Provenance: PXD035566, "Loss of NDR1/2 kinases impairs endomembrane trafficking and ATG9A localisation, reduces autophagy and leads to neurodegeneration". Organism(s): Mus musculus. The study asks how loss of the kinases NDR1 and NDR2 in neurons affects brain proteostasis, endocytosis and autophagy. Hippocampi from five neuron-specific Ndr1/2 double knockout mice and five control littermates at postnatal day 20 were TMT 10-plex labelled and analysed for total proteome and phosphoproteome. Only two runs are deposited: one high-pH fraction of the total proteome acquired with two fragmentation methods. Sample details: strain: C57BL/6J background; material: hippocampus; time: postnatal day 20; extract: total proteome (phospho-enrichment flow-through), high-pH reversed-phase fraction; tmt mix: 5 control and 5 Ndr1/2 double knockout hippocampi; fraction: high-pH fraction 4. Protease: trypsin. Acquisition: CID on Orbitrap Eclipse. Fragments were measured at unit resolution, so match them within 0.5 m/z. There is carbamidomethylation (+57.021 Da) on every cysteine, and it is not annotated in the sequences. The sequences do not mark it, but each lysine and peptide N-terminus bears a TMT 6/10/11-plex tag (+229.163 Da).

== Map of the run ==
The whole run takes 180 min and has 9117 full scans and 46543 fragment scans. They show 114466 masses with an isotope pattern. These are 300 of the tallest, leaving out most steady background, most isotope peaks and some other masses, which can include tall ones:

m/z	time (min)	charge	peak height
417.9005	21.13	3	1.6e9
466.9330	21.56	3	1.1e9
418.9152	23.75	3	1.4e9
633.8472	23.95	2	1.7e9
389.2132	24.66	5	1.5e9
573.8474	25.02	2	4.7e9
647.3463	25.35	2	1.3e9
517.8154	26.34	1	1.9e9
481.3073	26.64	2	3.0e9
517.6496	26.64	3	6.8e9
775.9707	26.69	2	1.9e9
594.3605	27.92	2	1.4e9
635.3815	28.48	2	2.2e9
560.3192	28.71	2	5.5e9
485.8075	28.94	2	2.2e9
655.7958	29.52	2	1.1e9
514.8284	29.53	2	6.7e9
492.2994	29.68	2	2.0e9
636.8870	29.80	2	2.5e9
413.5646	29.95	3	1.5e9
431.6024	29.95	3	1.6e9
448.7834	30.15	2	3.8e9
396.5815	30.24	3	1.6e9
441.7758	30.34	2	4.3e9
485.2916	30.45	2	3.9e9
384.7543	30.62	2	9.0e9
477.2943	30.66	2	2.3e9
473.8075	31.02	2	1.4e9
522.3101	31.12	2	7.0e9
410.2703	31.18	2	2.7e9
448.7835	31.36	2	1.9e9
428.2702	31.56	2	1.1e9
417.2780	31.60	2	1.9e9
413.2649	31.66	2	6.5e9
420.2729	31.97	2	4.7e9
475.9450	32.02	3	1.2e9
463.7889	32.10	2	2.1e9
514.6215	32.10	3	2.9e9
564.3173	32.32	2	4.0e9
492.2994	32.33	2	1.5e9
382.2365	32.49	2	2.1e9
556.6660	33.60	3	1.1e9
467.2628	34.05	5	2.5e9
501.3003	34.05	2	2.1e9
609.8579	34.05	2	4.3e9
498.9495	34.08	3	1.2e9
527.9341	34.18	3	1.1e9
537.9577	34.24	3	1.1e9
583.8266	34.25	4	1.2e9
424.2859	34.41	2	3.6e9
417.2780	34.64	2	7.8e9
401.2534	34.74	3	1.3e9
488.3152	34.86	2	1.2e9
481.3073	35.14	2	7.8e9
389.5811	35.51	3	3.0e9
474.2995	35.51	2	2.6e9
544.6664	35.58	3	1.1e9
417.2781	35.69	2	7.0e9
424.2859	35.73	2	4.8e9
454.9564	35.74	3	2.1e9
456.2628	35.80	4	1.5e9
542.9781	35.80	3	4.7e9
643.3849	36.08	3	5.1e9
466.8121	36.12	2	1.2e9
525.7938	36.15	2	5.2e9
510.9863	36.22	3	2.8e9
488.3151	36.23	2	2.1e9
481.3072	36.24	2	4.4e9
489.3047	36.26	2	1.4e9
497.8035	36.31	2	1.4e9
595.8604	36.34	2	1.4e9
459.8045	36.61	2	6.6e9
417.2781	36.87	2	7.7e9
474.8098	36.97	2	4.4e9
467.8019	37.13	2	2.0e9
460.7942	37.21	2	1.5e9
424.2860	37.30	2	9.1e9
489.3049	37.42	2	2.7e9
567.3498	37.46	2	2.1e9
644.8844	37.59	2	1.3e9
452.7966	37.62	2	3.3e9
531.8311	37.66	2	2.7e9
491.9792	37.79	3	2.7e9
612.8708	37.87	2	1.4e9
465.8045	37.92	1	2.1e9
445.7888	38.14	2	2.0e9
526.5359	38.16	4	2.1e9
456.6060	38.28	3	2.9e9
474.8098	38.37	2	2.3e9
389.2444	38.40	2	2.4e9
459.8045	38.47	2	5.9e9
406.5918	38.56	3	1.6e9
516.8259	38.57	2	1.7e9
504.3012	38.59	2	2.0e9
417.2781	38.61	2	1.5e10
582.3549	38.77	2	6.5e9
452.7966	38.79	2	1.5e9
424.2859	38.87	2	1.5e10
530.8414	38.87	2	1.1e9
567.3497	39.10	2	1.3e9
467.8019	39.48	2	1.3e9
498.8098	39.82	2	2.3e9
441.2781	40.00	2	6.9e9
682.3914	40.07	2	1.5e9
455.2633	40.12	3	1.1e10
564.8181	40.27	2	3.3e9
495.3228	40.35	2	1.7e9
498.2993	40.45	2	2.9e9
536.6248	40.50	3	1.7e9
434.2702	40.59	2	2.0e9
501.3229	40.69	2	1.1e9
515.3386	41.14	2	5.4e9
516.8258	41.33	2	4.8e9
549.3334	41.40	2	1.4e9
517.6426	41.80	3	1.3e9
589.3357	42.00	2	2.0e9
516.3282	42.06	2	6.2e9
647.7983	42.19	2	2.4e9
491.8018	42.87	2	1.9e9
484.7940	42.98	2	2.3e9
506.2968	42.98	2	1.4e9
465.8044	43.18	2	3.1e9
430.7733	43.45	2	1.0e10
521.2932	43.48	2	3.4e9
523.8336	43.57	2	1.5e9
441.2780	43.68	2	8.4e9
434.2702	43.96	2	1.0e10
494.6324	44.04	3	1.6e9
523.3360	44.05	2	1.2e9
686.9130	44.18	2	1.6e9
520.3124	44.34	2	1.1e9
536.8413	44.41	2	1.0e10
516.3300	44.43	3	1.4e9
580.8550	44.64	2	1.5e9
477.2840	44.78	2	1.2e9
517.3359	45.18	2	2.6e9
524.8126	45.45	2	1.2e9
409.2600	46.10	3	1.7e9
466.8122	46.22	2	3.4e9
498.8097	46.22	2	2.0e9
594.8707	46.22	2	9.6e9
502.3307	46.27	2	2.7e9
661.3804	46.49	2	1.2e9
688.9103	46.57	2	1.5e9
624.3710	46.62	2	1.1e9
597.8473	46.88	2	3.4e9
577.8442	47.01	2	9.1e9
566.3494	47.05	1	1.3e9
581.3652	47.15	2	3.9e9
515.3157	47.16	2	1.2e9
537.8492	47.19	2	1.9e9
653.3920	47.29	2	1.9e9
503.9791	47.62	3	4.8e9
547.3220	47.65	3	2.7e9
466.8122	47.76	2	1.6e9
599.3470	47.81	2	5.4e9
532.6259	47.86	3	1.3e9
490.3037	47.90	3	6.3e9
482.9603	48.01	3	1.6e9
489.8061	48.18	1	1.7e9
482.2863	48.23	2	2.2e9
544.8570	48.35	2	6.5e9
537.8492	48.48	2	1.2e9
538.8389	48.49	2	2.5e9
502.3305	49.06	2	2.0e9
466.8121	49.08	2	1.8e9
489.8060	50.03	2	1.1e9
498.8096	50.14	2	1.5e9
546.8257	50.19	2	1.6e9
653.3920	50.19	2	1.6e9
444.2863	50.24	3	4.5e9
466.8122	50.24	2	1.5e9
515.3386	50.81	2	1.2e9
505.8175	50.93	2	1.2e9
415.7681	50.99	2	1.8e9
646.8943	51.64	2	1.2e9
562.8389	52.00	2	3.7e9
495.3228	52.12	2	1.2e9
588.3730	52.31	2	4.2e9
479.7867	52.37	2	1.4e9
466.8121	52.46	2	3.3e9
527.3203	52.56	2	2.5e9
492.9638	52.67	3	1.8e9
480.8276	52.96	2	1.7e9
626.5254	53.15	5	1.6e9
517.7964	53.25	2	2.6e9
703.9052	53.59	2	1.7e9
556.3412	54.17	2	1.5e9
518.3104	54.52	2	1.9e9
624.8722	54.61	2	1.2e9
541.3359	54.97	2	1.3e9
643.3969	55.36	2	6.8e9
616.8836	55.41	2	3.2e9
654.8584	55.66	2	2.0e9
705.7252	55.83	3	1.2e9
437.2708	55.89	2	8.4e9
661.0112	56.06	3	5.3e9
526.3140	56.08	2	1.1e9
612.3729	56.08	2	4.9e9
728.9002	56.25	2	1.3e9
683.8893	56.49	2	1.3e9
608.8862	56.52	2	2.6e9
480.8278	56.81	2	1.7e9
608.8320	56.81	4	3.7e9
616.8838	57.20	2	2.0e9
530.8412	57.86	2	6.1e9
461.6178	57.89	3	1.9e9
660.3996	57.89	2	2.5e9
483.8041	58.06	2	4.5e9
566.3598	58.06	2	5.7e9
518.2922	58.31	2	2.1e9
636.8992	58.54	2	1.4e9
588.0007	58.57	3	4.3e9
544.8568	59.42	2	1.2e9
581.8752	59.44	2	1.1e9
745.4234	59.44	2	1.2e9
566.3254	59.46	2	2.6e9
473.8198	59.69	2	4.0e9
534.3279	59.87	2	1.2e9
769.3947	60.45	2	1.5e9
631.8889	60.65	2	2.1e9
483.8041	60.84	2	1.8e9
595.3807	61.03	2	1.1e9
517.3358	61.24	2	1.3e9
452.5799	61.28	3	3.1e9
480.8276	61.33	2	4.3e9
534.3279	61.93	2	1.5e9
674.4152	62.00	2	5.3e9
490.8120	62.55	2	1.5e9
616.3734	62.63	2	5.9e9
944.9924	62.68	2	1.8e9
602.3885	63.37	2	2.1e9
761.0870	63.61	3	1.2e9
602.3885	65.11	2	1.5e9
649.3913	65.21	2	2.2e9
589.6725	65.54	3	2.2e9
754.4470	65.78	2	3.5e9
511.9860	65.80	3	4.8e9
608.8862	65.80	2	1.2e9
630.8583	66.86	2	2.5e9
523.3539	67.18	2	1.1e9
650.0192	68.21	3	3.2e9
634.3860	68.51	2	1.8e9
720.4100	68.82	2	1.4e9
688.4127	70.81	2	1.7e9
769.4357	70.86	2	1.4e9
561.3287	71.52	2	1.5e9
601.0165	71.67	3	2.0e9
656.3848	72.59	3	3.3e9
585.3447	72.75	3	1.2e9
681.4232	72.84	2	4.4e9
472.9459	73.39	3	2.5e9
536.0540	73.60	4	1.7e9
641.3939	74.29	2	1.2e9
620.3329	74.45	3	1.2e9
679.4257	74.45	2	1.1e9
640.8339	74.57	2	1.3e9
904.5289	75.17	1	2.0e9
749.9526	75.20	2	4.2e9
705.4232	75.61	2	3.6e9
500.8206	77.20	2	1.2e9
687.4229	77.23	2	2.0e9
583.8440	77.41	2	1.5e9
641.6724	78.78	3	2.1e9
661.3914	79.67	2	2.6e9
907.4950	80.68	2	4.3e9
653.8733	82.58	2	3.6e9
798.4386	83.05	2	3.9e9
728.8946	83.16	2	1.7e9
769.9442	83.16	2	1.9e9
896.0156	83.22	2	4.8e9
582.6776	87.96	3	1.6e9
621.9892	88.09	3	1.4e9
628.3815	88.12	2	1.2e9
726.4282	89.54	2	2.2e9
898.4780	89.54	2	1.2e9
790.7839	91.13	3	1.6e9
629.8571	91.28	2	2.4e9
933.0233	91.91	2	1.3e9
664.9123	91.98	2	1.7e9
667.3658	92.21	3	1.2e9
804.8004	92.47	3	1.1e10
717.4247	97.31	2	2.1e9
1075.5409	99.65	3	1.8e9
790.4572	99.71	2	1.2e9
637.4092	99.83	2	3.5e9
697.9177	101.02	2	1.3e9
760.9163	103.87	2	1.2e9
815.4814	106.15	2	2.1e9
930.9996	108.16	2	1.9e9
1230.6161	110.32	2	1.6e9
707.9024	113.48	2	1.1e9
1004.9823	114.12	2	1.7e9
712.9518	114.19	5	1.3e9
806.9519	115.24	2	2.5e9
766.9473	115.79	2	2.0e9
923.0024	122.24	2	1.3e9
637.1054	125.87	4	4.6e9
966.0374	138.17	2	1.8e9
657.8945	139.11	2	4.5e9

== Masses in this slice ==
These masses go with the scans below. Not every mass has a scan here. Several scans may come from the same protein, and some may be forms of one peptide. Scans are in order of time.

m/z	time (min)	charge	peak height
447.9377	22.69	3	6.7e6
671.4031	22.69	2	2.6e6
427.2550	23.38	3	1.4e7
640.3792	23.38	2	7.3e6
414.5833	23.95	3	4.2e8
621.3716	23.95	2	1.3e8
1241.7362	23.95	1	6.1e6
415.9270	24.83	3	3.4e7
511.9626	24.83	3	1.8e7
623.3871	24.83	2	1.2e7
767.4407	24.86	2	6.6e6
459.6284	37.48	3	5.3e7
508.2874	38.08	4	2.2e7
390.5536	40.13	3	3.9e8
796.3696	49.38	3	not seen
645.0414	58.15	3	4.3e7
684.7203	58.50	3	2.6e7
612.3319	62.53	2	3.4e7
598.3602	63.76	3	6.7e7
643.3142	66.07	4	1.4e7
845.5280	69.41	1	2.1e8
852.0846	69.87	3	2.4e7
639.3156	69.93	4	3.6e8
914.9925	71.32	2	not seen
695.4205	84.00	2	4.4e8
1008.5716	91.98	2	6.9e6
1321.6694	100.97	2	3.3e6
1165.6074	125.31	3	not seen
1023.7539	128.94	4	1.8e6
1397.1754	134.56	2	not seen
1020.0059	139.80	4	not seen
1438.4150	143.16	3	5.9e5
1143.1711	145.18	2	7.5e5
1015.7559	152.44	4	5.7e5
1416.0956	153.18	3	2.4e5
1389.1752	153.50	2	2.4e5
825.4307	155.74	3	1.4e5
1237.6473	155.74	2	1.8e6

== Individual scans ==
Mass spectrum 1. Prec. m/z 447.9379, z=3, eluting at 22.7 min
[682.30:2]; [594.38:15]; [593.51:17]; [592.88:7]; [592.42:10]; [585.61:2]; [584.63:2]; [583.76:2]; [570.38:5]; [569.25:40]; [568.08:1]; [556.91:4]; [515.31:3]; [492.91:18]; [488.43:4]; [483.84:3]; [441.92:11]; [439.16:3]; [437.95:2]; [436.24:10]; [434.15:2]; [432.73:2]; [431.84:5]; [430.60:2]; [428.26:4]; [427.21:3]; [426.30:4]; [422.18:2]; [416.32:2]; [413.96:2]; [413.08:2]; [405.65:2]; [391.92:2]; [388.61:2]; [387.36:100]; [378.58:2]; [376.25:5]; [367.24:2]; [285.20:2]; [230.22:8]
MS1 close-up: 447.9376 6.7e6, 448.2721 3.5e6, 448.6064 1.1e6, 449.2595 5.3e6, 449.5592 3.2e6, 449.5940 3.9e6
Assignment: HSDLQRK (confidence 95%)
Assigned peaks: 376.25 -> y1 +K; 387.36 -> y4(2+) +LQR; 488.43 -> y6(2+) +SD; 569.25 -> b3 +HSD; 285.20 -> b3(2+); 682.30 -> b4 +L; 405.65 -> b5(2+) +Q; 483.84 -> b6(2+) +R; 515.31 -> y2-NH3; 426.30 -> a2; 441.92 -> precursor-H2O(3+); 570.38 -> b3 13C

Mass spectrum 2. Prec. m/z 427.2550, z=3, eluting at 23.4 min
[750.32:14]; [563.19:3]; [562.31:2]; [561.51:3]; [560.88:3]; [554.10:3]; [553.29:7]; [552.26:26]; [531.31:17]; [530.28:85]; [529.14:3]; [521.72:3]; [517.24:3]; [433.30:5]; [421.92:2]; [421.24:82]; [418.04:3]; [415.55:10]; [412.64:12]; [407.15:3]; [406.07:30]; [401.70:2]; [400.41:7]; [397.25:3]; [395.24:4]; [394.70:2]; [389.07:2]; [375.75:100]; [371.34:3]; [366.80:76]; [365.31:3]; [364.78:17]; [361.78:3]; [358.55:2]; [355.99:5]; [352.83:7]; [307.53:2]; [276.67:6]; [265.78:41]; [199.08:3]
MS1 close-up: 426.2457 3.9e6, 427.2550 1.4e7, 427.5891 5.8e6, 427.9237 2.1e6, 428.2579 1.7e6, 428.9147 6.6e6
Assignment: HGQPTPGK (confidence 95%)
Assigned peaks: 433.30 -> y2 +GK; 530.28 -> y3 +P; 265.78 -> y3(2+); 364.78 -> y5(2+) +PT; 552.26 -> b3 +HGQ; 750.32 -> b5 +PT; 375.75 -> b5(2+); 366.80 -> b5-H2O(2+); 415.55 -> b6-H2O(2+) or b6-NH3(2+); 421.24 -> precursor-H2O(3+); 531.31 -> y3 13C; 553.29 -> b3 13C

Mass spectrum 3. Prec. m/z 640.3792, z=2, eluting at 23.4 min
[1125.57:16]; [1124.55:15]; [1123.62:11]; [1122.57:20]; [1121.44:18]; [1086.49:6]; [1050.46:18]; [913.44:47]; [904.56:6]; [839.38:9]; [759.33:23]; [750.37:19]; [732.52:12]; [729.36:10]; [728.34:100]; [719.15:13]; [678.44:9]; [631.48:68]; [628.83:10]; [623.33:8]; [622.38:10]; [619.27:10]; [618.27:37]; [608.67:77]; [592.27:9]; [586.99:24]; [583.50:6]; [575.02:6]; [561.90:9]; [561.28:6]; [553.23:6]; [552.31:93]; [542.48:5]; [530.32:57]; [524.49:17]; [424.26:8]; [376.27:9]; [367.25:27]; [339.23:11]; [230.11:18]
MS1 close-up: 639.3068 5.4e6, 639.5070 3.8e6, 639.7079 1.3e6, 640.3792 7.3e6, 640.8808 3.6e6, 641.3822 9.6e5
The same neutral mass as scan 2, in a different charge state and at about the same time. The peaks in common include that scan's b3, b5 and y3.
Assignment: HGQPTPGK (confidence 99%)
Assigned peaks: 376.27 -> y1 +K; 530.32 -> y3 +PG; 728.34 -> y5 +PT; 913.44 -> y7 +GQ; 367.25 -> b1 +H; 424.26 -> b2 +G; 552.31 -> b3 +Q; 750.37 -> b5 +PT; 904.56 -> b7 +PG; 839.38 -> y6-NH3; 339.23 -> a1; 553.23 -> b3 13C; 729.36 -> y5 13C

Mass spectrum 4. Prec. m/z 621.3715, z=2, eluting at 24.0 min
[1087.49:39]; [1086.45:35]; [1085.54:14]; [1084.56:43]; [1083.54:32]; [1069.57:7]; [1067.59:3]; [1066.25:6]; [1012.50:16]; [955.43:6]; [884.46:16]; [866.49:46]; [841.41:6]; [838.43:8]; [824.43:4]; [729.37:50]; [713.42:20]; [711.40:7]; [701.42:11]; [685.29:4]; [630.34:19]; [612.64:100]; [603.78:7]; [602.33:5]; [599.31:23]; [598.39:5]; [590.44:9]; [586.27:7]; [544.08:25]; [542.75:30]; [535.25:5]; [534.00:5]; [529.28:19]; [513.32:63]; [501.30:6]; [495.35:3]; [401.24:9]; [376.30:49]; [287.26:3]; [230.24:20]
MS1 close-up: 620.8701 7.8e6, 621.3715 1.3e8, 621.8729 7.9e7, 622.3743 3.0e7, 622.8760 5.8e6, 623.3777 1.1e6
Assignment: GNQTVHK (confidence 99%)
Assigned peaks: 376.30 -> y1 +K; 513.32 -> y2 +H; 713.42 -> y4 +TV; 841.41 -> y5 +Q; 955.43 -> y6 +N; 287.26 -> b1 +G; 401.24 -> b2 +N; 529.28 -> b3 +Q; 630.34 -> b4 +T; 729.37 -> b5 +V; 866.49 -> b6 +H; 495.35 -> y2-H2O; 824.43 -> y5-NH3; 711.40 -> b5-H2O; 501.30 -> a3; 602.33 -> a4; 701.42 -> a5; 838.43 -> a6; 612.64 -> precursor-H2O(2+)

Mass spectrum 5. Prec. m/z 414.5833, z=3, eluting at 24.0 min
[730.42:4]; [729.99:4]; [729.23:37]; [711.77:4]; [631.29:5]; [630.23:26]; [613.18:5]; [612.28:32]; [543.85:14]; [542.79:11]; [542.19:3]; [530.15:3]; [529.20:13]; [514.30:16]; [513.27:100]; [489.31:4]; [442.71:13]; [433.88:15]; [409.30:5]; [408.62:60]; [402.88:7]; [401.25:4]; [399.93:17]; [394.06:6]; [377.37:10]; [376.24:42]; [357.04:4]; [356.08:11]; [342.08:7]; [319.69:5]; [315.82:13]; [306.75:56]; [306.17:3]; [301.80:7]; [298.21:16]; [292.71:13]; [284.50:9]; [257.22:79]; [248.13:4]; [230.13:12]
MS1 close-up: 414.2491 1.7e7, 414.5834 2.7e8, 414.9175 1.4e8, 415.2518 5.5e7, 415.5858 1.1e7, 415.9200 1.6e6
The same neutral mass as scan 4, at another charge and at about the same time. Shared peaks include that scan's b2, b3, b4, b5, y1 and y2.
Assignment: GNQTVHK (confidence 99%)
Assigned peaks: 376.24 -> y1 +K; 513.27 -> y2 +H; 257.22 -> y2(2+); 612.28 -> y3 +V; 401.25 -> b2 +GN; 529.20 -> b3 +Q; 630.23 -> b4 +T; 315.82 -> b4(2+); 729.23 -> b5 +V; 433.88 -> b6(2+) +H; 356.08 -> b5-H2O(2+); 306.75 -> b4-H2O(2+) or y3(2+); 408.62 -> precursor-H2O(3+); 377.37 -> y1 13C; 514.30 -> y2 13C; 530.15 -> b3 13C; 631.29 -> b4 13C

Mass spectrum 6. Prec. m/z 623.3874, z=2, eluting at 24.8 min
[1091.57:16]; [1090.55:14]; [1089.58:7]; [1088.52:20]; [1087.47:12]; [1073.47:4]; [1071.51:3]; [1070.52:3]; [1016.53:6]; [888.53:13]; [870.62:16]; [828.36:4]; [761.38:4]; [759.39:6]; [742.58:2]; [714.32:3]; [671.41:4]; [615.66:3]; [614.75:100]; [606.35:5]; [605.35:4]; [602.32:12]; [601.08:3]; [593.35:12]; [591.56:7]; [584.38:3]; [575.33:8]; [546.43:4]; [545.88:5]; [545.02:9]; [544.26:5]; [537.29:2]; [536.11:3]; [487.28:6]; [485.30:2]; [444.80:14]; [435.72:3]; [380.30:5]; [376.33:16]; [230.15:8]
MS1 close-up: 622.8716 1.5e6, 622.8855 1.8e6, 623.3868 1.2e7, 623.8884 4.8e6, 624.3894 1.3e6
Assignment: VRGEAQK (confidence 85%)
Assigned peaks: 376.33 -> y1 +K; 575.33 -> y3 +AQ; 761.38 -> y5 +GE; 485.30 -> b2 +VR; 671.41 -> b4 +GE; 742.58 -> b5 +A; 870.62 -> b6 +Q; 487.28 -> y2-NH3; 614.75 -> precursor-H2O(2+)

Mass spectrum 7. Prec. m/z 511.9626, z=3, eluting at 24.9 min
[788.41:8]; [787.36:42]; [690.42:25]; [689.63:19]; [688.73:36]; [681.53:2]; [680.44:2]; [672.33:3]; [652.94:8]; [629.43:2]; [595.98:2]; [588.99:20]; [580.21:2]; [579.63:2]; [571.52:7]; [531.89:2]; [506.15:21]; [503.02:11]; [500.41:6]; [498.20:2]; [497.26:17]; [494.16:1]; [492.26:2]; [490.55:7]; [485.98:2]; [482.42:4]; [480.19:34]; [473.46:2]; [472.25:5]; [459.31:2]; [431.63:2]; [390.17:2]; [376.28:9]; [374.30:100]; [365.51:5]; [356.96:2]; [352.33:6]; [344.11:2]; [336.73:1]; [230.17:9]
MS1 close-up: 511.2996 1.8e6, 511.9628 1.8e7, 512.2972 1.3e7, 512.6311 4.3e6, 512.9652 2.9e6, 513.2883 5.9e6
Assignment: NQVTDTNRK (confidence 98%)
Assigned peaks: 376.28 -> y1 +K; 374.30 -> y4(2+) +TNR; 482.42 -> y6(2+) +TD; 595.98 -> y8(2+) +QV; 344.11 -> b1 +N; 472.25 -> b2 +Q; 672.33 -> b4 +VT; 787.36 -> b5 +D; 629.43 -> y3-NH3; 506.15 -> precursor-H2O(3+); 788.41 -> b5 13C

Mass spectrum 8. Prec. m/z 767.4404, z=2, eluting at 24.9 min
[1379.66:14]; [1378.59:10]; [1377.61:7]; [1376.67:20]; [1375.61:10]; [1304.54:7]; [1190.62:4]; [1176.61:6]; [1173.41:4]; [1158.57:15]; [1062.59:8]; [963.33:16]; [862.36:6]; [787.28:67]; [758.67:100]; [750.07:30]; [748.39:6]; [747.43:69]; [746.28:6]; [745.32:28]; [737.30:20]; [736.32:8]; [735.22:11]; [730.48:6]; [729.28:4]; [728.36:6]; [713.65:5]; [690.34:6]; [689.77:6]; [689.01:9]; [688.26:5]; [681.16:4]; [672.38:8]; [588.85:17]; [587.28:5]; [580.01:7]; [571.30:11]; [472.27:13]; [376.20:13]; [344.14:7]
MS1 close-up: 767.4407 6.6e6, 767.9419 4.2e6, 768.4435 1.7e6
Same neutral mass as scan 7, in a different charge state and at about the same time. Recurring here: scan 7's b1, b2, b4, b5 and y1.
Assignment: NQVTDTNRK (confidence 99%)
Assigned peaks: 376.20 -> y1 +K; 747.43 -> y4 +TNR; 862.36 -> y5 +D; 963.33 -> y6 +T; 1062.59 -> y7 +V; 1190.62 -> y8 +Q; 344.14 -> b1 +N; 472.27 -> b2 +Q; 571.30 -> b3 +V; 672.38 -> b4 +T; 787.28 -> b5 +D; 1158.57 -> b8 +TNR; 730.48 -> y4-NH3; 758.67 -> precursor-H2O(2+); 748.39 -> y4 13C

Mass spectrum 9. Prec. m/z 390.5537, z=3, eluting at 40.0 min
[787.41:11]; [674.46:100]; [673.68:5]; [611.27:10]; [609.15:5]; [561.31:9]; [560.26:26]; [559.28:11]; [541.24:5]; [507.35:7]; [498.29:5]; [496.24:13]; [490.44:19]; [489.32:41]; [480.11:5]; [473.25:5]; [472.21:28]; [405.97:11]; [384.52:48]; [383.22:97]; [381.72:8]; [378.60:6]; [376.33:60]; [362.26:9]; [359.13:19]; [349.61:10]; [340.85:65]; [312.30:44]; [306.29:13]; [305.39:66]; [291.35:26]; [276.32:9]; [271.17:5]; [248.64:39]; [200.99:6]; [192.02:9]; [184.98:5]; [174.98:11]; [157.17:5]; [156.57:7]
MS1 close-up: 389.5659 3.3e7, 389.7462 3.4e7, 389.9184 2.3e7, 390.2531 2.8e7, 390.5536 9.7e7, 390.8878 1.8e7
Assignment: ELSDIAHR (confidence 99%)
Assigned peaks: 174.98 -> y1 +R; 312.30 -> y2 +H; 156.57 -> y2(2+); 383.22 -> y3 +A; 192.02 -> y3(2+); 496.24 -> y4 +I; 248.64 -> y4(2+); 611.27 -> y5 +D; 349.61 -> y6(2+) +S; 359.13 -> b1 +E; 472.21 -> b2 +L; 559.28 -> b3 +S; 787.41 -> b5 +DI; 498.29 -> b7(2+) +AH; 541.24 -> b3-H2O; 489.32 -> b7-H2O(2+); 384.52 -> precursor-H2O(3+); 473.25 -> b2 13C

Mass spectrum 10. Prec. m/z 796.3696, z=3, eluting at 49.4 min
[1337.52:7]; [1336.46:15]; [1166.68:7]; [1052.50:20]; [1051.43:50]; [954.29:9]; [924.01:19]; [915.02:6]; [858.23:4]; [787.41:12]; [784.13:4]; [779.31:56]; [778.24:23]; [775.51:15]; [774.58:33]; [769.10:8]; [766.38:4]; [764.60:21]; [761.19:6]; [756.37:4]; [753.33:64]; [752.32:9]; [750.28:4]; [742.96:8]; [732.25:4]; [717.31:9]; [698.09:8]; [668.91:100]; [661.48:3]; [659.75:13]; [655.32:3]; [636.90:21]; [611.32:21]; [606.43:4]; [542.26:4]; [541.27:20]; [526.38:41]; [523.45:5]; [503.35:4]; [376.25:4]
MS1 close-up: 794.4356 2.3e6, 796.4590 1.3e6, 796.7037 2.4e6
Assignment: W(diox)LHCM(ox)TDDPPTTNPPTAR (confidence 85%)
Assigned peaks: 541.27 -> y5; 655.32 -> y6 +N; 756.37 -> y7 +T; 954.29 -> y9 +PT; 1051.43 -> y10 +P; 526.38 -> y10(2+); 1166.68 -> y11 +D; 698.09 -> b3 +W(diox)LH; 858.23 -> b4 +C; 503.35 -> b5(2+) +M(ox); 611.32 -> b7(2+) +TD; 1336.46 -> b8 +D; 668.91 -> b8(2+); 717.31 -> b9(2+) +P; 924.01 -> b13(2+); 659.75 -> b8-H2O(2+); 915.02 -> b13-H2O(2+); 542.26 -> y5 13C; 1052.50 -> y10 13C; 1337.52 -> b8 13C

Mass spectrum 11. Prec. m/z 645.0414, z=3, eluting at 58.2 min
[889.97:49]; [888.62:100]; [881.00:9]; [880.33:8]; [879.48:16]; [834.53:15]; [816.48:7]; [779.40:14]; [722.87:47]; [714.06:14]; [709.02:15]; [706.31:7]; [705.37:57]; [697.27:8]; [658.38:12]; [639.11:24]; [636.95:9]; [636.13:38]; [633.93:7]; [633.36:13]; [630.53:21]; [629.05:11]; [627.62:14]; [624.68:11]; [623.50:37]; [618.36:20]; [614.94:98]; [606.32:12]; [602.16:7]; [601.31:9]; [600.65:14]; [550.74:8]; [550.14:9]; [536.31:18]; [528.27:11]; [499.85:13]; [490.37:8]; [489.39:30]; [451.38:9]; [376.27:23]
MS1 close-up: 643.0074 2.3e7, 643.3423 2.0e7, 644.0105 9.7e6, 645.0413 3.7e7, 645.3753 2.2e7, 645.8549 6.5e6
Assignment: IRSQIGNTESELK (confidence 99%)
Assigned peaks: 376.27 -> y1 +K; 489.39 -> y2 +L; 618.36 -> y3 +E; 705.37 -> y4 +S; 834.53 -> y5 +E; 499.85 -> b7(2+); 550.74 -> b8(2+) +T; 614.94 -> b9(2+) +E; 658.38 -> b10(2+) +S; 722.87 -> b11(2+) +E; 779.40 -> b12(2+) +L; 816.48 -> y5-H2O; 697.27 -> b4-NH3; 714.06 -> b11-H2O(2+); 601.31 -> y3-NH3 or y9-H2O(2+); 639.11 -> precursor-H2O(3+); 490.37 -> y2 13C; 706.31 -> y4 13C

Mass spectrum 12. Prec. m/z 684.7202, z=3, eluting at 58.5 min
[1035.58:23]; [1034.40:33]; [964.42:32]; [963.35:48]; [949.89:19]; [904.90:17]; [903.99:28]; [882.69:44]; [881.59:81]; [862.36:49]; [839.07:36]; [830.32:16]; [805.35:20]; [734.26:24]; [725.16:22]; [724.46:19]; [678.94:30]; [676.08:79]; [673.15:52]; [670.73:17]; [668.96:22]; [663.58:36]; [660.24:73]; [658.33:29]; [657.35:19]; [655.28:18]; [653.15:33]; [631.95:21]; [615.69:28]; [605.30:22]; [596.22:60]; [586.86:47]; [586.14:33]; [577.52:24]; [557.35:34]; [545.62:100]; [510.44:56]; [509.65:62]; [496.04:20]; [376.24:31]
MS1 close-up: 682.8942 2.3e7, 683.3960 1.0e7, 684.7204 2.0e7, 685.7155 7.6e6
Assignment: TLLQPVHATGAENDK (confidence 99%)
Assigned peaks: 376.24 -> y1 +K; 605.30 -> y3 +ND; 734.26 -> y4 +E; 805.35 -> y5 +A; 862.36 -> y6 +G; 963.35 -> y7 +T; 1034.40 -> y8 +A; 586.14 -> y9(2+) +H; 557.35 -> b3 +TLL; 881.59 -> b6 +QPV; 509.65 -> b7(2+) +H; 545.62 -> b8(2+) +A; 596.22 -> b9(2+) +T; 660.24 -> b11(2+) +GA; 724.46 -> b12(2+) +E; 839.07 -> b14(2+) +ND; 657.35 -> a4; 830.32 -> b14-NH3(2+) or b14-H2O(2+); 678.94 -> precursor-H2O(3+); 882.69 -> b6 13C; 964.42 -> y7 13C; 1035.58 -> y8 13C

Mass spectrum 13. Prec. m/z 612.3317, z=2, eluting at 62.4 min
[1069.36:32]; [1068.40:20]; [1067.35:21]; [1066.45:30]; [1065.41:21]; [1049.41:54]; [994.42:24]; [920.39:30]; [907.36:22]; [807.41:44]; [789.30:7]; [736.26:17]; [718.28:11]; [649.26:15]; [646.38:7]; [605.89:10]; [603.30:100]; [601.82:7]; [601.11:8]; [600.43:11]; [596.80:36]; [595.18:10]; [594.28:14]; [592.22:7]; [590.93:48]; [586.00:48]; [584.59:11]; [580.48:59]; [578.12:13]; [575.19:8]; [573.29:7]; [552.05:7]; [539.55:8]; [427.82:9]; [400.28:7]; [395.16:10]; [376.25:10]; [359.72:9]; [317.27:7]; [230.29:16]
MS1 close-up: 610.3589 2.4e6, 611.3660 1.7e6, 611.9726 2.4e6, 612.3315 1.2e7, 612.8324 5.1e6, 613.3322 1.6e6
Assignment: SGGFASALER (confidence 99%)
Assigned peaks: 575.19 -> y5; 646.38 -> y6 +A; 907.36 -> y9 +GGF; 317.27 -> b1 +S; 578.12 -> b4 +GGF; 649.26 -> b5 +A; 736.26 -> b6 +S; 807.41 -> b7 +A; 920.39 -> b8 +L; 1049.41 -> b9 +E; 718.28 -> b6-H2O; 789.30 -> b7-H2O; 603.30 -> precursor-H2O(2+)

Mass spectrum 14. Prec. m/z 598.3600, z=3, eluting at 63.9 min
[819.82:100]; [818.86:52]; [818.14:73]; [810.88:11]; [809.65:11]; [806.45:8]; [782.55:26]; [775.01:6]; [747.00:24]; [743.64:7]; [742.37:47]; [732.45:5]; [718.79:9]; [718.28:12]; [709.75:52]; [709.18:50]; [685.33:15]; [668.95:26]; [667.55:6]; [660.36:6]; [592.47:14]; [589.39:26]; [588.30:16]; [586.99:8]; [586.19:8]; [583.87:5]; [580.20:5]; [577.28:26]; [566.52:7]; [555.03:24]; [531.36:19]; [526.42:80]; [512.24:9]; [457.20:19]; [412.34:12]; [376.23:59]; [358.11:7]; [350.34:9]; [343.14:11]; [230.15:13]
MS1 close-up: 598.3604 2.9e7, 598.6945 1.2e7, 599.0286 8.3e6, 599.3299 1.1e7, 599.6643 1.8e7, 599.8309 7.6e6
Assignment: AGVPLRVEGPPDK (confidence 99%)
Assigned peaks: 376.23 -> y1 +K; 588.30 -> y3 +PD; 685.33 -> y4 +P; 343.14 -> y4(2+); 742.37 -> y5 +G; 668.95 -> y10(2+); 718.28 -> y11(2+) +V; 747.00 -> y12(2+) +G; 358.11 -> b2 +AG; 457.20 -> b3 +V; 667.55 -> b5 +PL; 412.34 -> b6(2+) +R; 526.42 -> b8(2+) +VE; 555.03 -> b9(2+) +G; 709.75 -> b12(2+) +PPD; 806.45 -> b6-NH3; 592.47 -> precursor-H2O(3+)

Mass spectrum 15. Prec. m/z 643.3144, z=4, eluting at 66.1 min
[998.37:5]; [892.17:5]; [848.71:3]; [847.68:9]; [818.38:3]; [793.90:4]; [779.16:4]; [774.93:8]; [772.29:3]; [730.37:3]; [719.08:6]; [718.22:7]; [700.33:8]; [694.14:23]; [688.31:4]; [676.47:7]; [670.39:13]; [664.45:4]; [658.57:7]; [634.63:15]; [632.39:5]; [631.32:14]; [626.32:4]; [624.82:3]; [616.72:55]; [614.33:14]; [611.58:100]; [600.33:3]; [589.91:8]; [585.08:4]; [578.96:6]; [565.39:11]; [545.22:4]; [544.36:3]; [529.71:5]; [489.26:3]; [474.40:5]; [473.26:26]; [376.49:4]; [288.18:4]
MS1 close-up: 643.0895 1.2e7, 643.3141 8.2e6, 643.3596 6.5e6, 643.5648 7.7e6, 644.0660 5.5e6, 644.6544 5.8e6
Assignment: AEDSGEYH(ox)CVYHFVSAPK (confidence 60%); AEDSGEYHCVYH(ox)FVSAPK (confidence 10%)
Assigned peaks for the first candidate: 473.26 -> y2 +PK; 544.36 -> y3 +A; 631.32 -> y4 +S; 730.37 -> y5 +V; 545.22 -> b3 +AED; 818.38 -> b6 +SGE; 847.68 -> b12(2+); 565.39 -> b12(3+); 694.14 -> b16-H2O(3+); 474.40 -> y2 13C

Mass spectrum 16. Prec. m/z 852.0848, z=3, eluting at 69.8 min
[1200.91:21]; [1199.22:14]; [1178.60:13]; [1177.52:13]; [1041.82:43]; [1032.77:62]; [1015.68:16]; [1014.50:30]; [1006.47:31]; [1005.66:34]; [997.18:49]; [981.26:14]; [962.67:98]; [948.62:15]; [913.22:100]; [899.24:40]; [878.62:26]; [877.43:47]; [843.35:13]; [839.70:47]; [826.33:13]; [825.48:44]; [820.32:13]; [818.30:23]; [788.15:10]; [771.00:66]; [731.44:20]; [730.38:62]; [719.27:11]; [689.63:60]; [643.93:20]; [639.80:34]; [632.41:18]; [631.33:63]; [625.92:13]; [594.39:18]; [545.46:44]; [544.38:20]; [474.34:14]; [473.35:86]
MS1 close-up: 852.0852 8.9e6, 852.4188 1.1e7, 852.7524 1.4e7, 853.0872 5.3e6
Assignment: AEDSGEYHCVYHFVSAPK (confidence 99%)
Assigned peaks: 473.35 -> y2 +PK; 544.38 -> y3 +A; 631.33 -> y4 +S; 730.38 -> y5 +V; 877.43 -> y6 +F; 1014.50 -> y7 +H; 1177.52 -> y8 +Y; 719.27 -> y10(2+) +CV; 1005.66 -> y15(2+); 818.30 -> b6; 981.26 -> b7 +Y; 639.80 -> b9(2+) +HC; 689.63 -> b10(2+) +V; 771.00 -> b11(2+) +Y; 839.70 -> b12(2+) +H; 913.22 -> b13(2+) +F; 962.67 -> b14(2+) +V; 1041.82 -> b16(2+) +SA; 474.34 -> y2 13C; 632.41 -> y4 13C; 731.44 -> y5 13C; 878.62 -> y6 13C; 1015.68 -> y7 13C

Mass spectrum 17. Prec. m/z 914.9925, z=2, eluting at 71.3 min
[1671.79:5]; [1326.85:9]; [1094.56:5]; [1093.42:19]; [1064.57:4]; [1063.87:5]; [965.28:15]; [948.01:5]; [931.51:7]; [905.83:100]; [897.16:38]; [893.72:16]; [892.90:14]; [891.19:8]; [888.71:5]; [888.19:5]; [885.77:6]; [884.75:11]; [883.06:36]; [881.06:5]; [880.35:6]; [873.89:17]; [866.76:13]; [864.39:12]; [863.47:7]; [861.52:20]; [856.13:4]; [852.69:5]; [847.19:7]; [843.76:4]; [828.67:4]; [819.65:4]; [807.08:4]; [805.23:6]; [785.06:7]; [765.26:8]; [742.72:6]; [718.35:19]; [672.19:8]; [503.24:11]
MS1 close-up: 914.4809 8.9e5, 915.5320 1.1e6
Assignment: SADYVVTGAW(ox)SAK (confidence 35%)
Assigned peaks: 1064.57 -> y8; 1326.85 -> y10 +YV; 503.24 -> b3 +SAD; 765.26 -> b5 +YV; 1093.42 -> b9; 718.35 -> y4-H2O; 864.39 -> y6 or b6; 965.28 -> b7 or y7; 905.83 -> precursor-H2O(2+); 1094.56 -> b9 13C

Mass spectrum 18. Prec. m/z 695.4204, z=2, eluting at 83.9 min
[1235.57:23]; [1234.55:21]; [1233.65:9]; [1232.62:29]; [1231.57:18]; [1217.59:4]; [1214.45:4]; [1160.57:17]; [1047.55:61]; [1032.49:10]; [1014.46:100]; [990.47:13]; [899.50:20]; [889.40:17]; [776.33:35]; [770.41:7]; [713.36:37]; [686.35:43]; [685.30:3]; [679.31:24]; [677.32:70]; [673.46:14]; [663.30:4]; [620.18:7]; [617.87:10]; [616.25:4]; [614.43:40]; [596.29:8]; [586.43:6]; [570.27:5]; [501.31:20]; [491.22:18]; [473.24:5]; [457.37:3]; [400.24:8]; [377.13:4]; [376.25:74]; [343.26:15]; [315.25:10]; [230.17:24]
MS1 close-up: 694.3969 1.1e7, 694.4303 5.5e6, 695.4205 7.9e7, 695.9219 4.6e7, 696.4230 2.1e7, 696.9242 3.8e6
Assignment: IGTLVGEDK (confidence 99%)
Assigned peaks: 376.25 -> y1 +K; 491.22 -> y2 +D; 620.18 -> y3 +E; 677.32 -> y4 +G; 776.33 -> y5 +V; 889.40 -> y6 +L; 990.47 -> y7 +T; 1047.55 -> y8 +G; 343.26 -> b1 +I; 400.24 -> b2 +G; 501.31 -> b3 +T; 614.43 -> b4 +L; 713.36 -> b5 +V; 770.41 -> b6 +G; 899.50 -> b7 +E; 1014.46 -> b8 +D; 596.29 -> b4-H2O; 315.25 -> a1; 586.43 -> a4; 686.35 -> precursor-H2O(2+); 377.13 -> y1 13C

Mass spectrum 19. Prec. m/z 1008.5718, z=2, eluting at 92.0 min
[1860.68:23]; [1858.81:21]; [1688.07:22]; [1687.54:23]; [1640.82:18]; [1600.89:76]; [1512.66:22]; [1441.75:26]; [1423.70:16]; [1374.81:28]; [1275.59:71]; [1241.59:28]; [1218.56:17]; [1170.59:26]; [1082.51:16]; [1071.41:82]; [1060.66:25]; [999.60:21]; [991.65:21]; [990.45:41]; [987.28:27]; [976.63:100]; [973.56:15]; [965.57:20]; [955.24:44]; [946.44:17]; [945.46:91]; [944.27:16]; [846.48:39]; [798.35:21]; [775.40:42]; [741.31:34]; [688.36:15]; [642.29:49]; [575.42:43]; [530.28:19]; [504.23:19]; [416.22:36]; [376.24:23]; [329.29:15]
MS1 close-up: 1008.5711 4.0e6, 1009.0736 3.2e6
Assignment: VSPEVGSADVASIAQK (confidence 99%)
Assigned peaks: 376.24 -> y1 +K; 504.23 -> y2 +Q; 575.42 -> y3 +A; 688.36 -> y4 +I; 775.40 -> y5 +S; 846.48 -> y6 +A; 945.46 -> y7 +V; 1060.66 -> y8 +D; 1218.56 -> y10 +SA; 1275.59 -> y11 +G; 1374.81 -> y12 +V; 1600.89 -> y14 +PE; 1688.07 -> y15 +S; 329.29 -> b1 +V; 416.22 -> b2 +S; 642.29 -> b4 +PE; 741.31 -> b5 +V; 798.35 -> b6 +G; 1071.41 -> b9 +SAD; 1170.59 -> b10 +V; 1241.59 -> b11 +A; 1441.75 -> b13 +SI; 1512.66 -> b14 +A; 1640.82 -> b15 +Q; 1423.70 -> b13-H2O; 999.60 -> precursor-H2O(2+); 946.44 -> y7 13C

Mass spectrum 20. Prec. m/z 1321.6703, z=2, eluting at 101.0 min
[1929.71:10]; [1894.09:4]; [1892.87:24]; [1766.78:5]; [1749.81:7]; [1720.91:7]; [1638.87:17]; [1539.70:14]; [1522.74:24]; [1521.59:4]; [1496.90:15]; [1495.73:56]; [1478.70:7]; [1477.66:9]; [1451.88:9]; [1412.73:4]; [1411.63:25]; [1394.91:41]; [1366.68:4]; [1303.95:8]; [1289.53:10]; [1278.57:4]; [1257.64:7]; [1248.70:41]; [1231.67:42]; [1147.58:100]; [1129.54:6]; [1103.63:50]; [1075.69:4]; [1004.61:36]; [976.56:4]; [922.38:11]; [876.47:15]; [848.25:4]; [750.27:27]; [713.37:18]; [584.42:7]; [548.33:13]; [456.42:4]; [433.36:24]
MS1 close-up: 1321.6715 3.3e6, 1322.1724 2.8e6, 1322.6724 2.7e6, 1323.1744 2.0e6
Assignment: ILQEYQVQYTPQGDSDDGK (confidence 99%)
Assigned peaks: 433.36 -> y2 +GK; 548.33 -> y3 +D; 750.27 -> y5 +SD; 922.38 -> y7 +GD; 1147.58 -> y9 +PQ; 1248.70 -> y10 +T; 1411.63 -> y11 +Y; 1539.70 -> y12 +Q; 1638.87 -> y13 +V; 1766.78 -> y14 +Q; 1929.71 -> y15 +Y; 456.42 -> b2 +IL; 584.42 -> b3 +Q; 713.37 -> b4 +E; 876.47 -> b5 +Y; 1004.61 -> b6 +Q; 1103.63 -> b7 +V; 1231.67 -> b8 +Q; 1394.91 -> b9 +Y; 1495.73 -> b10 +T; 1720.91 -> b12 +PQ; 1892.87 -> b14 +GD; 1129.54 -> y9-H2O; 1521.59 -> y12-H2O; 1522.74 -> y12-NH3; 1749.81 -> y14-NH3; 1477.66 -> b10-H2O; 976.56 -> a6; 1075.69 -> a7; 1366.68 -> a9; 1412.73 -> y11 13C; 1496.90 -> b10 13C

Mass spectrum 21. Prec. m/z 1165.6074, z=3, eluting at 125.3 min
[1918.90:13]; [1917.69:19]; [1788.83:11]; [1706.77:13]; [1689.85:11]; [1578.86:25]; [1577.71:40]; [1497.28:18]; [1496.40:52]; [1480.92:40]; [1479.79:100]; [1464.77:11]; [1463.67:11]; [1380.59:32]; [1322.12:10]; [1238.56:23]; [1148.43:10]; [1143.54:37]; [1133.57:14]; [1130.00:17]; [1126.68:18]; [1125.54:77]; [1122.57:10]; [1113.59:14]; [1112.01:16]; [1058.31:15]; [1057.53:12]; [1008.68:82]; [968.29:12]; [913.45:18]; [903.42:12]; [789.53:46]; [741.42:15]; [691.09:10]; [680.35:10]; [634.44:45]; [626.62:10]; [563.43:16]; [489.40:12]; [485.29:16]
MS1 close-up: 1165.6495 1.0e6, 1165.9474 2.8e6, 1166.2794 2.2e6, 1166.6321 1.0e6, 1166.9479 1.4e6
Assignment: no reliable match

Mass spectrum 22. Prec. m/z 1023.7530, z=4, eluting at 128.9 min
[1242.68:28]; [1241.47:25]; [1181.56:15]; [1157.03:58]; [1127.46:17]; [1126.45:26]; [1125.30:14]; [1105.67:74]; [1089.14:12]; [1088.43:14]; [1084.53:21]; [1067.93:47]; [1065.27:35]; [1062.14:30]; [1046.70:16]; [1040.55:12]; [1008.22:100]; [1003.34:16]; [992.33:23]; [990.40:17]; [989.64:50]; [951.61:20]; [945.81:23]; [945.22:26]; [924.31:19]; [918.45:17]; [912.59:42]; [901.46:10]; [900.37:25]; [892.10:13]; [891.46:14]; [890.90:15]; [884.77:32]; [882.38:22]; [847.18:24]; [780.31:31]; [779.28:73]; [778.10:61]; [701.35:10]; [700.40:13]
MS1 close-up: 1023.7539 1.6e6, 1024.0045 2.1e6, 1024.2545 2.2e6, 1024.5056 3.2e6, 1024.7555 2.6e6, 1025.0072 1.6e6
Assignment: ELLDSLPM(ox)DAYTHGCILHPELTVDSM(ox)IPAYATTR (confidence 90%)
Assigned peaks: 779.28 -> y7; 1126.45 -> y10 +SM(ox)I; 1241.47 -> y11 +D; 778.10 -> y14(2+) +LTV; 890.90 -> y16(2+) +PE; 700.40 -> b4; 900.37 -> b6 +SL; 1088.43 -> b17(2+); 1157.03 -> b18(2+) +H; 884.77 -> b21(3+) +PEL; 989.64 -> b24(3+) +TVD; 882.38 -> b6-H2O; 945.22 -> y25(3+) or b23-H2O(3+); 780.31 -> y7 13C; 901.46 -> b6 13C; 1127.46 -> y10 13C

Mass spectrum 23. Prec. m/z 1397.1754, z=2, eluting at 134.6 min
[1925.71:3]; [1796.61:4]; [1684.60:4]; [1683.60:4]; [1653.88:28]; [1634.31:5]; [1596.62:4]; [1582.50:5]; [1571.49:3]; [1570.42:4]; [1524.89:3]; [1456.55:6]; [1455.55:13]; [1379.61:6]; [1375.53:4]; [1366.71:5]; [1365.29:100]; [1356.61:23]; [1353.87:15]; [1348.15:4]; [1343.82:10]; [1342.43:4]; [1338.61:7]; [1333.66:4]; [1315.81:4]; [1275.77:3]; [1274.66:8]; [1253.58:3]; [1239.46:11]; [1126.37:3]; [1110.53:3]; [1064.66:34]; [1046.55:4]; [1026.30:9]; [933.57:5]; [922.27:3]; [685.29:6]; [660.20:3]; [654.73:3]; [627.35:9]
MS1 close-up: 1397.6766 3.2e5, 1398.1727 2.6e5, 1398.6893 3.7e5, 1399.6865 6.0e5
Assignment: SQM(ox)IYEIIDNSQGFYVCPVER (confidence 90%)
Assigned peaks: 660.20 -> y5; 922.27 -> y7 +YV; 1126.37 -> y9 +GF; 1455.55 -> y12 +NSQ; 1570.42 -> y13 +D; 1683.60 -> y14 +I; 1796.61 -> y15 +I; 1925.71 -> y16 +E; 1239.46 -> y20(2+); 1110.53 -> b7; 1338.61 -> b9 +ID; 1456.55 -> y12 13C; 1571.49 -> y13 13C; 1684.60 -> y14 13C

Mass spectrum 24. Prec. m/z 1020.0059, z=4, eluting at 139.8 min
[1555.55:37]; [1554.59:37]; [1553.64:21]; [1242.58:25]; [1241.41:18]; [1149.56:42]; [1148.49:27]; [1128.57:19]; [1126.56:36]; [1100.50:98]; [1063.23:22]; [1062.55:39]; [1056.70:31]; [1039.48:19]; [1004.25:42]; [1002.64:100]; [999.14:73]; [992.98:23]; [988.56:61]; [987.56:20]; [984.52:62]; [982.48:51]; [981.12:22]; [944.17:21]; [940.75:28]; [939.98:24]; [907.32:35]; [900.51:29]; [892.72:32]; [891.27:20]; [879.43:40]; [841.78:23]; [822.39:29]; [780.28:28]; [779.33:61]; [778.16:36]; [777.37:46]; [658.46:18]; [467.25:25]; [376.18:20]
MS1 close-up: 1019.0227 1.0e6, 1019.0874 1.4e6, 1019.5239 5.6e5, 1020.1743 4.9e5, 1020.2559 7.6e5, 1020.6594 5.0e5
Assignment: ELLDSLPMDAYTHGCILHPELTVDSM(ox)IPAYATTR picked at isotope +1 (confidence 90%)
Assigned peaks: 779.33 -> y7; 892.72 -> y8 +I; 1039.48 -> y9 +M(ox); 1126.56 -> y10 +S; 1241.41 -> y11 +D; 1554.59 -> y14 +LTV; 891.27 -> y16(2+) +PE; 900.51 -> b6; 1128.57 -> b8 +PM; 1148.49 -> b18(2+); 841.78 -> b20(3+) +PE; 879.43 -> b21(3+) +L; 984.52 -> b24(3+) +TVD; 1062.55 -> b26(3+) +SM(ox); 780.28 -> y7 13C; 1555.55 -> y14 13C

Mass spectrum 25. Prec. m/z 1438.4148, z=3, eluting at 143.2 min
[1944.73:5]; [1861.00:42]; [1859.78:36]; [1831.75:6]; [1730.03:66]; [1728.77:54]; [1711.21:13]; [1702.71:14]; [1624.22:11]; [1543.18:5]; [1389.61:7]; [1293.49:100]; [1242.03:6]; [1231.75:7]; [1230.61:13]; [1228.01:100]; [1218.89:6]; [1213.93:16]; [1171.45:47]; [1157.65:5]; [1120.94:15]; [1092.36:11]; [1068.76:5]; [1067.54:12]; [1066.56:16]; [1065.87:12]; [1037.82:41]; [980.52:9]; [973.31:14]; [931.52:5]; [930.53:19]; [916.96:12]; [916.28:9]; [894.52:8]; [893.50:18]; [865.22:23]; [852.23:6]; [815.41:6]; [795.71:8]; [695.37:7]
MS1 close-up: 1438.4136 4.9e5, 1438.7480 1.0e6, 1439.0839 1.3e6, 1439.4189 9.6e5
Assignment: KLDDQSEDEALELEGPLIMPGSGSIYSSPGLYSK (confidence 90%)
Assigned peaks: 893.50 -> y6; 980.52 -> y7 +S; 1067.54 -> y8 +S; 1230.61 -> y9 +Y; 1728.77 -> y15; 865.22 -> y15(2+); 1859.78 -> y16 +M; 1092.36 -> y19(2+) +PLI; 1120.94 -> y20(2+) +G; 1242.03 -> y22(2+) +LE; 815.41 -> b3 +KLD; 930.53 -> b4 +D; 1389.61 -> b8; 695.37 -> b8(2+); 795.71 -> b10(2+) +EA; 1702.71 -> b11 +L; 852.23 -> b11(2+); 1831.75 -> b12 +E; 916.96 -> b12(2+); 973.31 -> b13(2+) +L; 1037.82 -> b14(2+) +E; 1065.87 -> b15(2+) +G; 1171.45 -> b17(2+) +PL; 1228.01 -> b18(2+) +I; 1293.49 -> b19(2+) +M; 1624.22 -> b26(2+); 1711.21 -> b28(2+) +SS; 894.52 -> y6 13C; 931.52 -> b4 13C; 1231.75 -> y9 13C

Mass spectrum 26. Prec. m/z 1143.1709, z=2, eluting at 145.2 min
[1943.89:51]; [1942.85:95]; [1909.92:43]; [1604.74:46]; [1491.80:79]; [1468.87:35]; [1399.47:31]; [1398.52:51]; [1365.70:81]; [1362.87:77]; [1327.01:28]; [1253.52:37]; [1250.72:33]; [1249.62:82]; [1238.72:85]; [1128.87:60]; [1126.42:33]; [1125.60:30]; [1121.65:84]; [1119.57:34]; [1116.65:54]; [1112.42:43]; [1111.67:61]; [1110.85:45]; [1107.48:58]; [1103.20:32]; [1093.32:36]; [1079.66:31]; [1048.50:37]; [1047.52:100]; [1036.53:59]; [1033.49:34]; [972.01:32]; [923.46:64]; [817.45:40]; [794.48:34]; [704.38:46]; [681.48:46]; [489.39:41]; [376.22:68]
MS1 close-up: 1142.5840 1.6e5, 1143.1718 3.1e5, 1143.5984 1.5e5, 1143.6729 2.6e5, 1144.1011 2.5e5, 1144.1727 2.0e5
Assignment: LPLQIEISDTELSQIK (confidence 99%)
Assigned peaks: 376.22 -> y1 +K; 489.39 -> y2 +I; 704.38 -> y4 +SQ; 817.45 -> y5 +L; 1047.52 -> y7 +TE; 1249.62 -> y9 +SD; 1362.87 -> y10 +I; 1491.80 -> y11 +E; 1604.74 -> y12 +I; 1942.85 -> y15 +PLQ; 972.01 -> y15(2+); 681.48 -> b4; 794.48 -> b5 +I; 923.46 -> b6 +E; 1036.53 -> b7 +I; 1238.72 -> b9 +SD; 1468.87 -> b11 +TE; 1909.92 -> b15; 1048.50 -> y7 13C; 1250.72 -> y9 13C; 1943.89 -> y15 13C

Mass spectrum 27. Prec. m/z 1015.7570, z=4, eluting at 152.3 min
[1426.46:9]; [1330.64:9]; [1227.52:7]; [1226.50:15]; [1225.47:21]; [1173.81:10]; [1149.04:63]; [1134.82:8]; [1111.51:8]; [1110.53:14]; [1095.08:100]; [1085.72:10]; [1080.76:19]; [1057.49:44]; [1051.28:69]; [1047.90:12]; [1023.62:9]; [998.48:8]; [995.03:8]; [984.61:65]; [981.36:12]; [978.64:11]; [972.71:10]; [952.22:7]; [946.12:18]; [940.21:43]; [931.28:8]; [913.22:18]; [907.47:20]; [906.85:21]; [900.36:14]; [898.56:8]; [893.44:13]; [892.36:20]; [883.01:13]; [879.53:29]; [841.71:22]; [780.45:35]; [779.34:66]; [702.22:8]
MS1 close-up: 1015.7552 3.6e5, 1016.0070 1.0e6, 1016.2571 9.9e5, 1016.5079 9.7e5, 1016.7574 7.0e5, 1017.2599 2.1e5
Assignment: ELLDSLPMDAYTHGCILHPELTVDSMIPAYATTR (confidence 90%)
Assigned peaks: 779.34 -> y7; 892.36 -> y8 +I; 1225.47 -> y11 +DSM; 883.01 -> y16(2+); 900.36 -> b6; 1149.04 -> b18(2+); 1023.62 -> b16(2+) or y9; 1110.53 -> y10 or b8-H2O; 780.45 -> y7 13C; 893.44 -> y8 13C; 1226.50 -> y11 13C

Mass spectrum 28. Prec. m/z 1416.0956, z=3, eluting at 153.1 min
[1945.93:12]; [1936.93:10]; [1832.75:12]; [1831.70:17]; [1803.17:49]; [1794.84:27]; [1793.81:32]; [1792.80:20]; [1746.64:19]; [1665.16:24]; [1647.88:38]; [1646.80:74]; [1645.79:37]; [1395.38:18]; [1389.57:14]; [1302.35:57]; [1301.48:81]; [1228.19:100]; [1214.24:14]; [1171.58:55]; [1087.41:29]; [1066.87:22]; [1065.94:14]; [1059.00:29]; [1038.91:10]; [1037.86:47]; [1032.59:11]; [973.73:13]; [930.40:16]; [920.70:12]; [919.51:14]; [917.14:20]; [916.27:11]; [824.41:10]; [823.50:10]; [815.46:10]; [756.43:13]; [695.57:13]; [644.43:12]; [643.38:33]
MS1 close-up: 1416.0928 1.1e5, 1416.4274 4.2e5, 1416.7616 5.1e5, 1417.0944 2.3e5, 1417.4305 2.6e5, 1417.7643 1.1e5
Assignment: KLDDQSEDEALELEGPLIM(ox)PGSGTDVLYIGPLK (confidence 90%)
Assigned peaks: 643.38 -> y4; 756.43 -> y5 +I; 919.51 -> y6 +Y; 1032.59 -> y7 +L; 1645.79 -> y14; 823.50 -> y14(2+); 1792.80 -> y15 +M(ox); 1059.00 -> y18(2+) +PLI; 1087.41 -> y19(2+) +G; 815.46 -> b3 +KLD; 930.40 -> b4 +D; 1389.57 -> b8; 695.57 -> b8(2+); 1831.70 -> b12; 916.27 -> b12(2+); 1037.86 -> b14(2+) +LE; 1065.94 -> b15(2+) +G; 1171.58 -> b17(2+) +PL; 1301.48 -> b19(2+) +IM(ox); 1793.81 -> b29-H2O(2+) or b29-NH3(2+); 644.43 -> y4 13C; 1832.75 -> b12 13C

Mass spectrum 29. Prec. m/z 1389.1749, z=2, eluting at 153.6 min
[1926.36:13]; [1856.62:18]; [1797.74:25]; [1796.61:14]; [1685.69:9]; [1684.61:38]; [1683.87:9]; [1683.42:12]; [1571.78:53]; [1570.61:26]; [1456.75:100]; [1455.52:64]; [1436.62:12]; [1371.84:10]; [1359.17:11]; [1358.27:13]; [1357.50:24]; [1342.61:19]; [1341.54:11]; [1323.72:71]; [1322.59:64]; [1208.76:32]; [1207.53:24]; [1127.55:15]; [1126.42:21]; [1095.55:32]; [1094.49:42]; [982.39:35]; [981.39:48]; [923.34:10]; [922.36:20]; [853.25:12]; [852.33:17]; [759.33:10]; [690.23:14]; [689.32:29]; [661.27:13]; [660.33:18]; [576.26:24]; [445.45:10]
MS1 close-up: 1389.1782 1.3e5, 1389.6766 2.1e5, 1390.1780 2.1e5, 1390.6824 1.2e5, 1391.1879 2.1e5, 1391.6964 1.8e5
Compared with scan 23, this peptide measures about 16.00 Da lighter. The peaks in common include scan 23's y5, y7, y9, y12, y13 and y14. Shifted by that mass: scan 23's b7 to 1094.49, b9 to 1322.59.
Assignment: SQMIYEIIDNSQGFYVCPVER (confidence 99%)
Assigned peaks: 660.33 -> y5; 759.33 -> y6 +V; 922.36 -> y7 +Y; 1126.42 -> y9 +GF; 1341.54 -> y11 +SQ; 1455.52 -> y12 +N; 1570.61 -> y13 +D; 1683.87 -> y14 +I; 576.26 -> b3 +SQM; 689.32 -> b4 +I; 852.33 -> b5 +Y; 981.39 -> b6 +E; 1094.49 -> b7 +I; 1207.53 -> b8 +I; 1322.59 -> b9 +D; 1436.62 -> b10 +N; 690.23 -> b4 13C; 923.34 -> y7 13C; 982.39 -> b6 13C; 1095.55 -> b7 13C; 1127.55 -> y9 13C

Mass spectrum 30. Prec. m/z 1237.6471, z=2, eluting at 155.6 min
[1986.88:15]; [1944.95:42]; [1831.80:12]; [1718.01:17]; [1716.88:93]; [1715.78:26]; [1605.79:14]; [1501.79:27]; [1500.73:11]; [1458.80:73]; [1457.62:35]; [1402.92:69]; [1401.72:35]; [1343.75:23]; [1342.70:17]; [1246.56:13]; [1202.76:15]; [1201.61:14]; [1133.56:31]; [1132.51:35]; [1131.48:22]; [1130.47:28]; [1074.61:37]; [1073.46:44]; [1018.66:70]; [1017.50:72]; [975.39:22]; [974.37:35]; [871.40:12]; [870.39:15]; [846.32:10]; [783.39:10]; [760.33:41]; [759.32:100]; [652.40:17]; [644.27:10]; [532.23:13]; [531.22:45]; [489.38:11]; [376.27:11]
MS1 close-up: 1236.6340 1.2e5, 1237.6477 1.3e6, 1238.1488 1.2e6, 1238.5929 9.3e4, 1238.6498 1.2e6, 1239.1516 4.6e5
Assignment: GEDLDSQVGVIDFSMYLK (confidence 99%)
Assigned peaks: 376.27 -> y1 +K; 489.38 -> y2 +L; 652.40 -> y3 +Y; 783.39 -> y4 +M; 870.39 -> y5 +S; 1017.50 -> y6 +F; 1132.51 -> y7 +D; 1401.72 -> y10 +GVI; 1500.73 -> y11 +V; 1715.78 -> y13 +SQ; 531.22 -> b3 +GED; 644.27 -> b4 +L; 759.32 -> b5 +D; 846.32 -> b6 +S; 974.37 -> b7 +Q; 1073.46 -> b8 +V; 1130.47 -> b9 +G; 1342.70 -> b11 +VI; 1457.62 -> b12 +D; 1201.61 -> a10; 532.23 -> b3 13C; 760.33 -> b5 13C; 975.39 -> b7 13C; 1074.61 -> b8 13C; 1131.48 -> b9 13C; 1133.56 -> y7 13C

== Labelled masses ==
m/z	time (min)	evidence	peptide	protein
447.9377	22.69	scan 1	HSDLQRK	Mrps28
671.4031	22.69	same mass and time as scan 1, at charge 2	HSDLQRK	Mrps28
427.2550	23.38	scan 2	HGQPTPGK	Washc2
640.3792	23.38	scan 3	HGQPTPGK	Washc2
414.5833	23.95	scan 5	GNQTVHK	Gls
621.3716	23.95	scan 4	GNQTVHK	Gls
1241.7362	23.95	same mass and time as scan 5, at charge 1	GNQTVHK	Gls
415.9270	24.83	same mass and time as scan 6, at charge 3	VRGEAQK	Exoc6b
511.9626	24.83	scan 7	NQVTDTNRK	Exoc6b
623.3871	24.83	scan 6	VRGEAQK	Exoc6b
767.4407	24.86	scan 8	NQVTDTNRK	Exoc6b
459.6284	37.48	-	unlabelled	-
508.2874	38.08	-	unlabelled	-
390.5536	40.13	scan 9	ELSDIAHR	Aldoa
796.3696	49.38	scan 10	W(diox)LHCM(ox)TDDPPTTNPPTAR	Ndufa12
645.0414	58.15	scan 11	IRSQIGNTESELK	Gdap1
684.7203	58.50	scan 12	TLLQPVHATGAENDK	Ralgapa1
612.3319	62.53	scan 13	SGGFASALER	Mrps28
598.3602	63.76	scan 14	AGVPLRVEGPPDK	Gdap1
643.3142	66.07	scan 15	AEDSGEYH(ox)CVYHFVSAPK (uncertain)	Nptn, if the peptide is right
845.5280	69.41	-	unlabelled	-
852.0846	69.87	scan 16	AEDSGEYHCVYHFVSAPK	Nptn
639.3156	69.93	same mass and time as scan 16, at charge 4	AEDSGEYHCVYHFVSAPK	Nptn
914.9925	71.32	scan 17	SADYVVTGAW(ox)SAK (only a guess)	Psat1, if the peptide is right
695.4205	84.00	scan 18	IGTLVGEDK	Ndufa12
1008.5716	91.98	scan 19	VSPEVGSADVASIAQK	Washc2
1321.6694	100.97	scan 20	ILQEYQVQYTPQGDSDDGK	Gls
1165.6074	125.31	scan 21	unlabelled	-
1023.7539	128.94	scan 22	ELLDSLPM(ox)DAYTHGCILHPELTVDSM(ox)IPAYATTR	Gdap1
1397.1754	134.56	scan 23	SQM(ox)IYEIIDNSQGFYVCPVER	Psat1
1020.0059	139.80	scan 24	ELLDSLPMDAYTHGCILHPELTVDSM(ox)IPAYATTR picked at isotope +1	Gdap1
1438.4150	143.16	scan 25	KLDDQSEDEALELEGPLIMPGSGSIYSSPGLYSK	Fermt2
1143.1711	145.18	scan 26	LPLQIEISDTELSQIK	Tmem132b
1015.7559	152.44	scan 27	ELLDSLPMDAYTHGCILHPELTVDSMIPAYATTR	Gdap1
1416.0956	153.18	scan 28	KLDDQSEDEALELEGPLIM(ox)PGSGTDVLYIGPLK	a variant or close relative of Fermt2
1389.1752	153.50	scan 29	SQMIYEIIDNSQGFYVCPVER	Psat1
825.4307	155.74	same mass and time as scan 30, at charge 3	GEDLDSQVGVIDFSMYLK	Rufy3 (or a close relative)
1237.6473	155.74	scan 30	GEDLDSQVGVIDFSMYLK	Rufy3 (or a close relative)

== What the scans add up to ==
- Scans 1 and 13: 2 peptides of Small ribosomal subunit protein bS1m (Mrps28, Q9CY16). These scans cover residues 49-65 of its 186 residues.
- Scans 2, 3 and 19: 2 peptides of WASH complex subunit 2 (Washc2, Q6PGL7). These scans cover residues 424-431 and 746-761 of its 1334 residues.
- Scans 4, 5 and 20: 2 peptides of Glutaminase kidney isoform, mitochondrial (Gls, D3Z7P3). These scans cover residues 643-668 of its 674 residues.
- Scans 6, 7 and 8: 2 peptides of Exocyst complex component 6B (Exoc6b, A6H5Z3). These scans cover residues 84-90 and 93-101 of its 810 residues.
- Scans 10 and 18: 2 peptides of NADH dehydrogenase [ubiquinone] 1 alpha subcomplex subunit 12 (Ndufa12, Q7TMF3). These scans cover residues 35-43 and 89-106 of its 145 residues.
- Scans 11, 14, 22, 24 and 27: 3 peptides of Ganglioside-induced differentiation-associated protein 1 (Gdap1, O88741). These scans cover residues 10-22 and 126-172 of its 358 residues.
- Scans 25 and 28: 2 peptides of Fermitin family homolog 2 (Fermt2, Q8CIB5) or of its close relatives.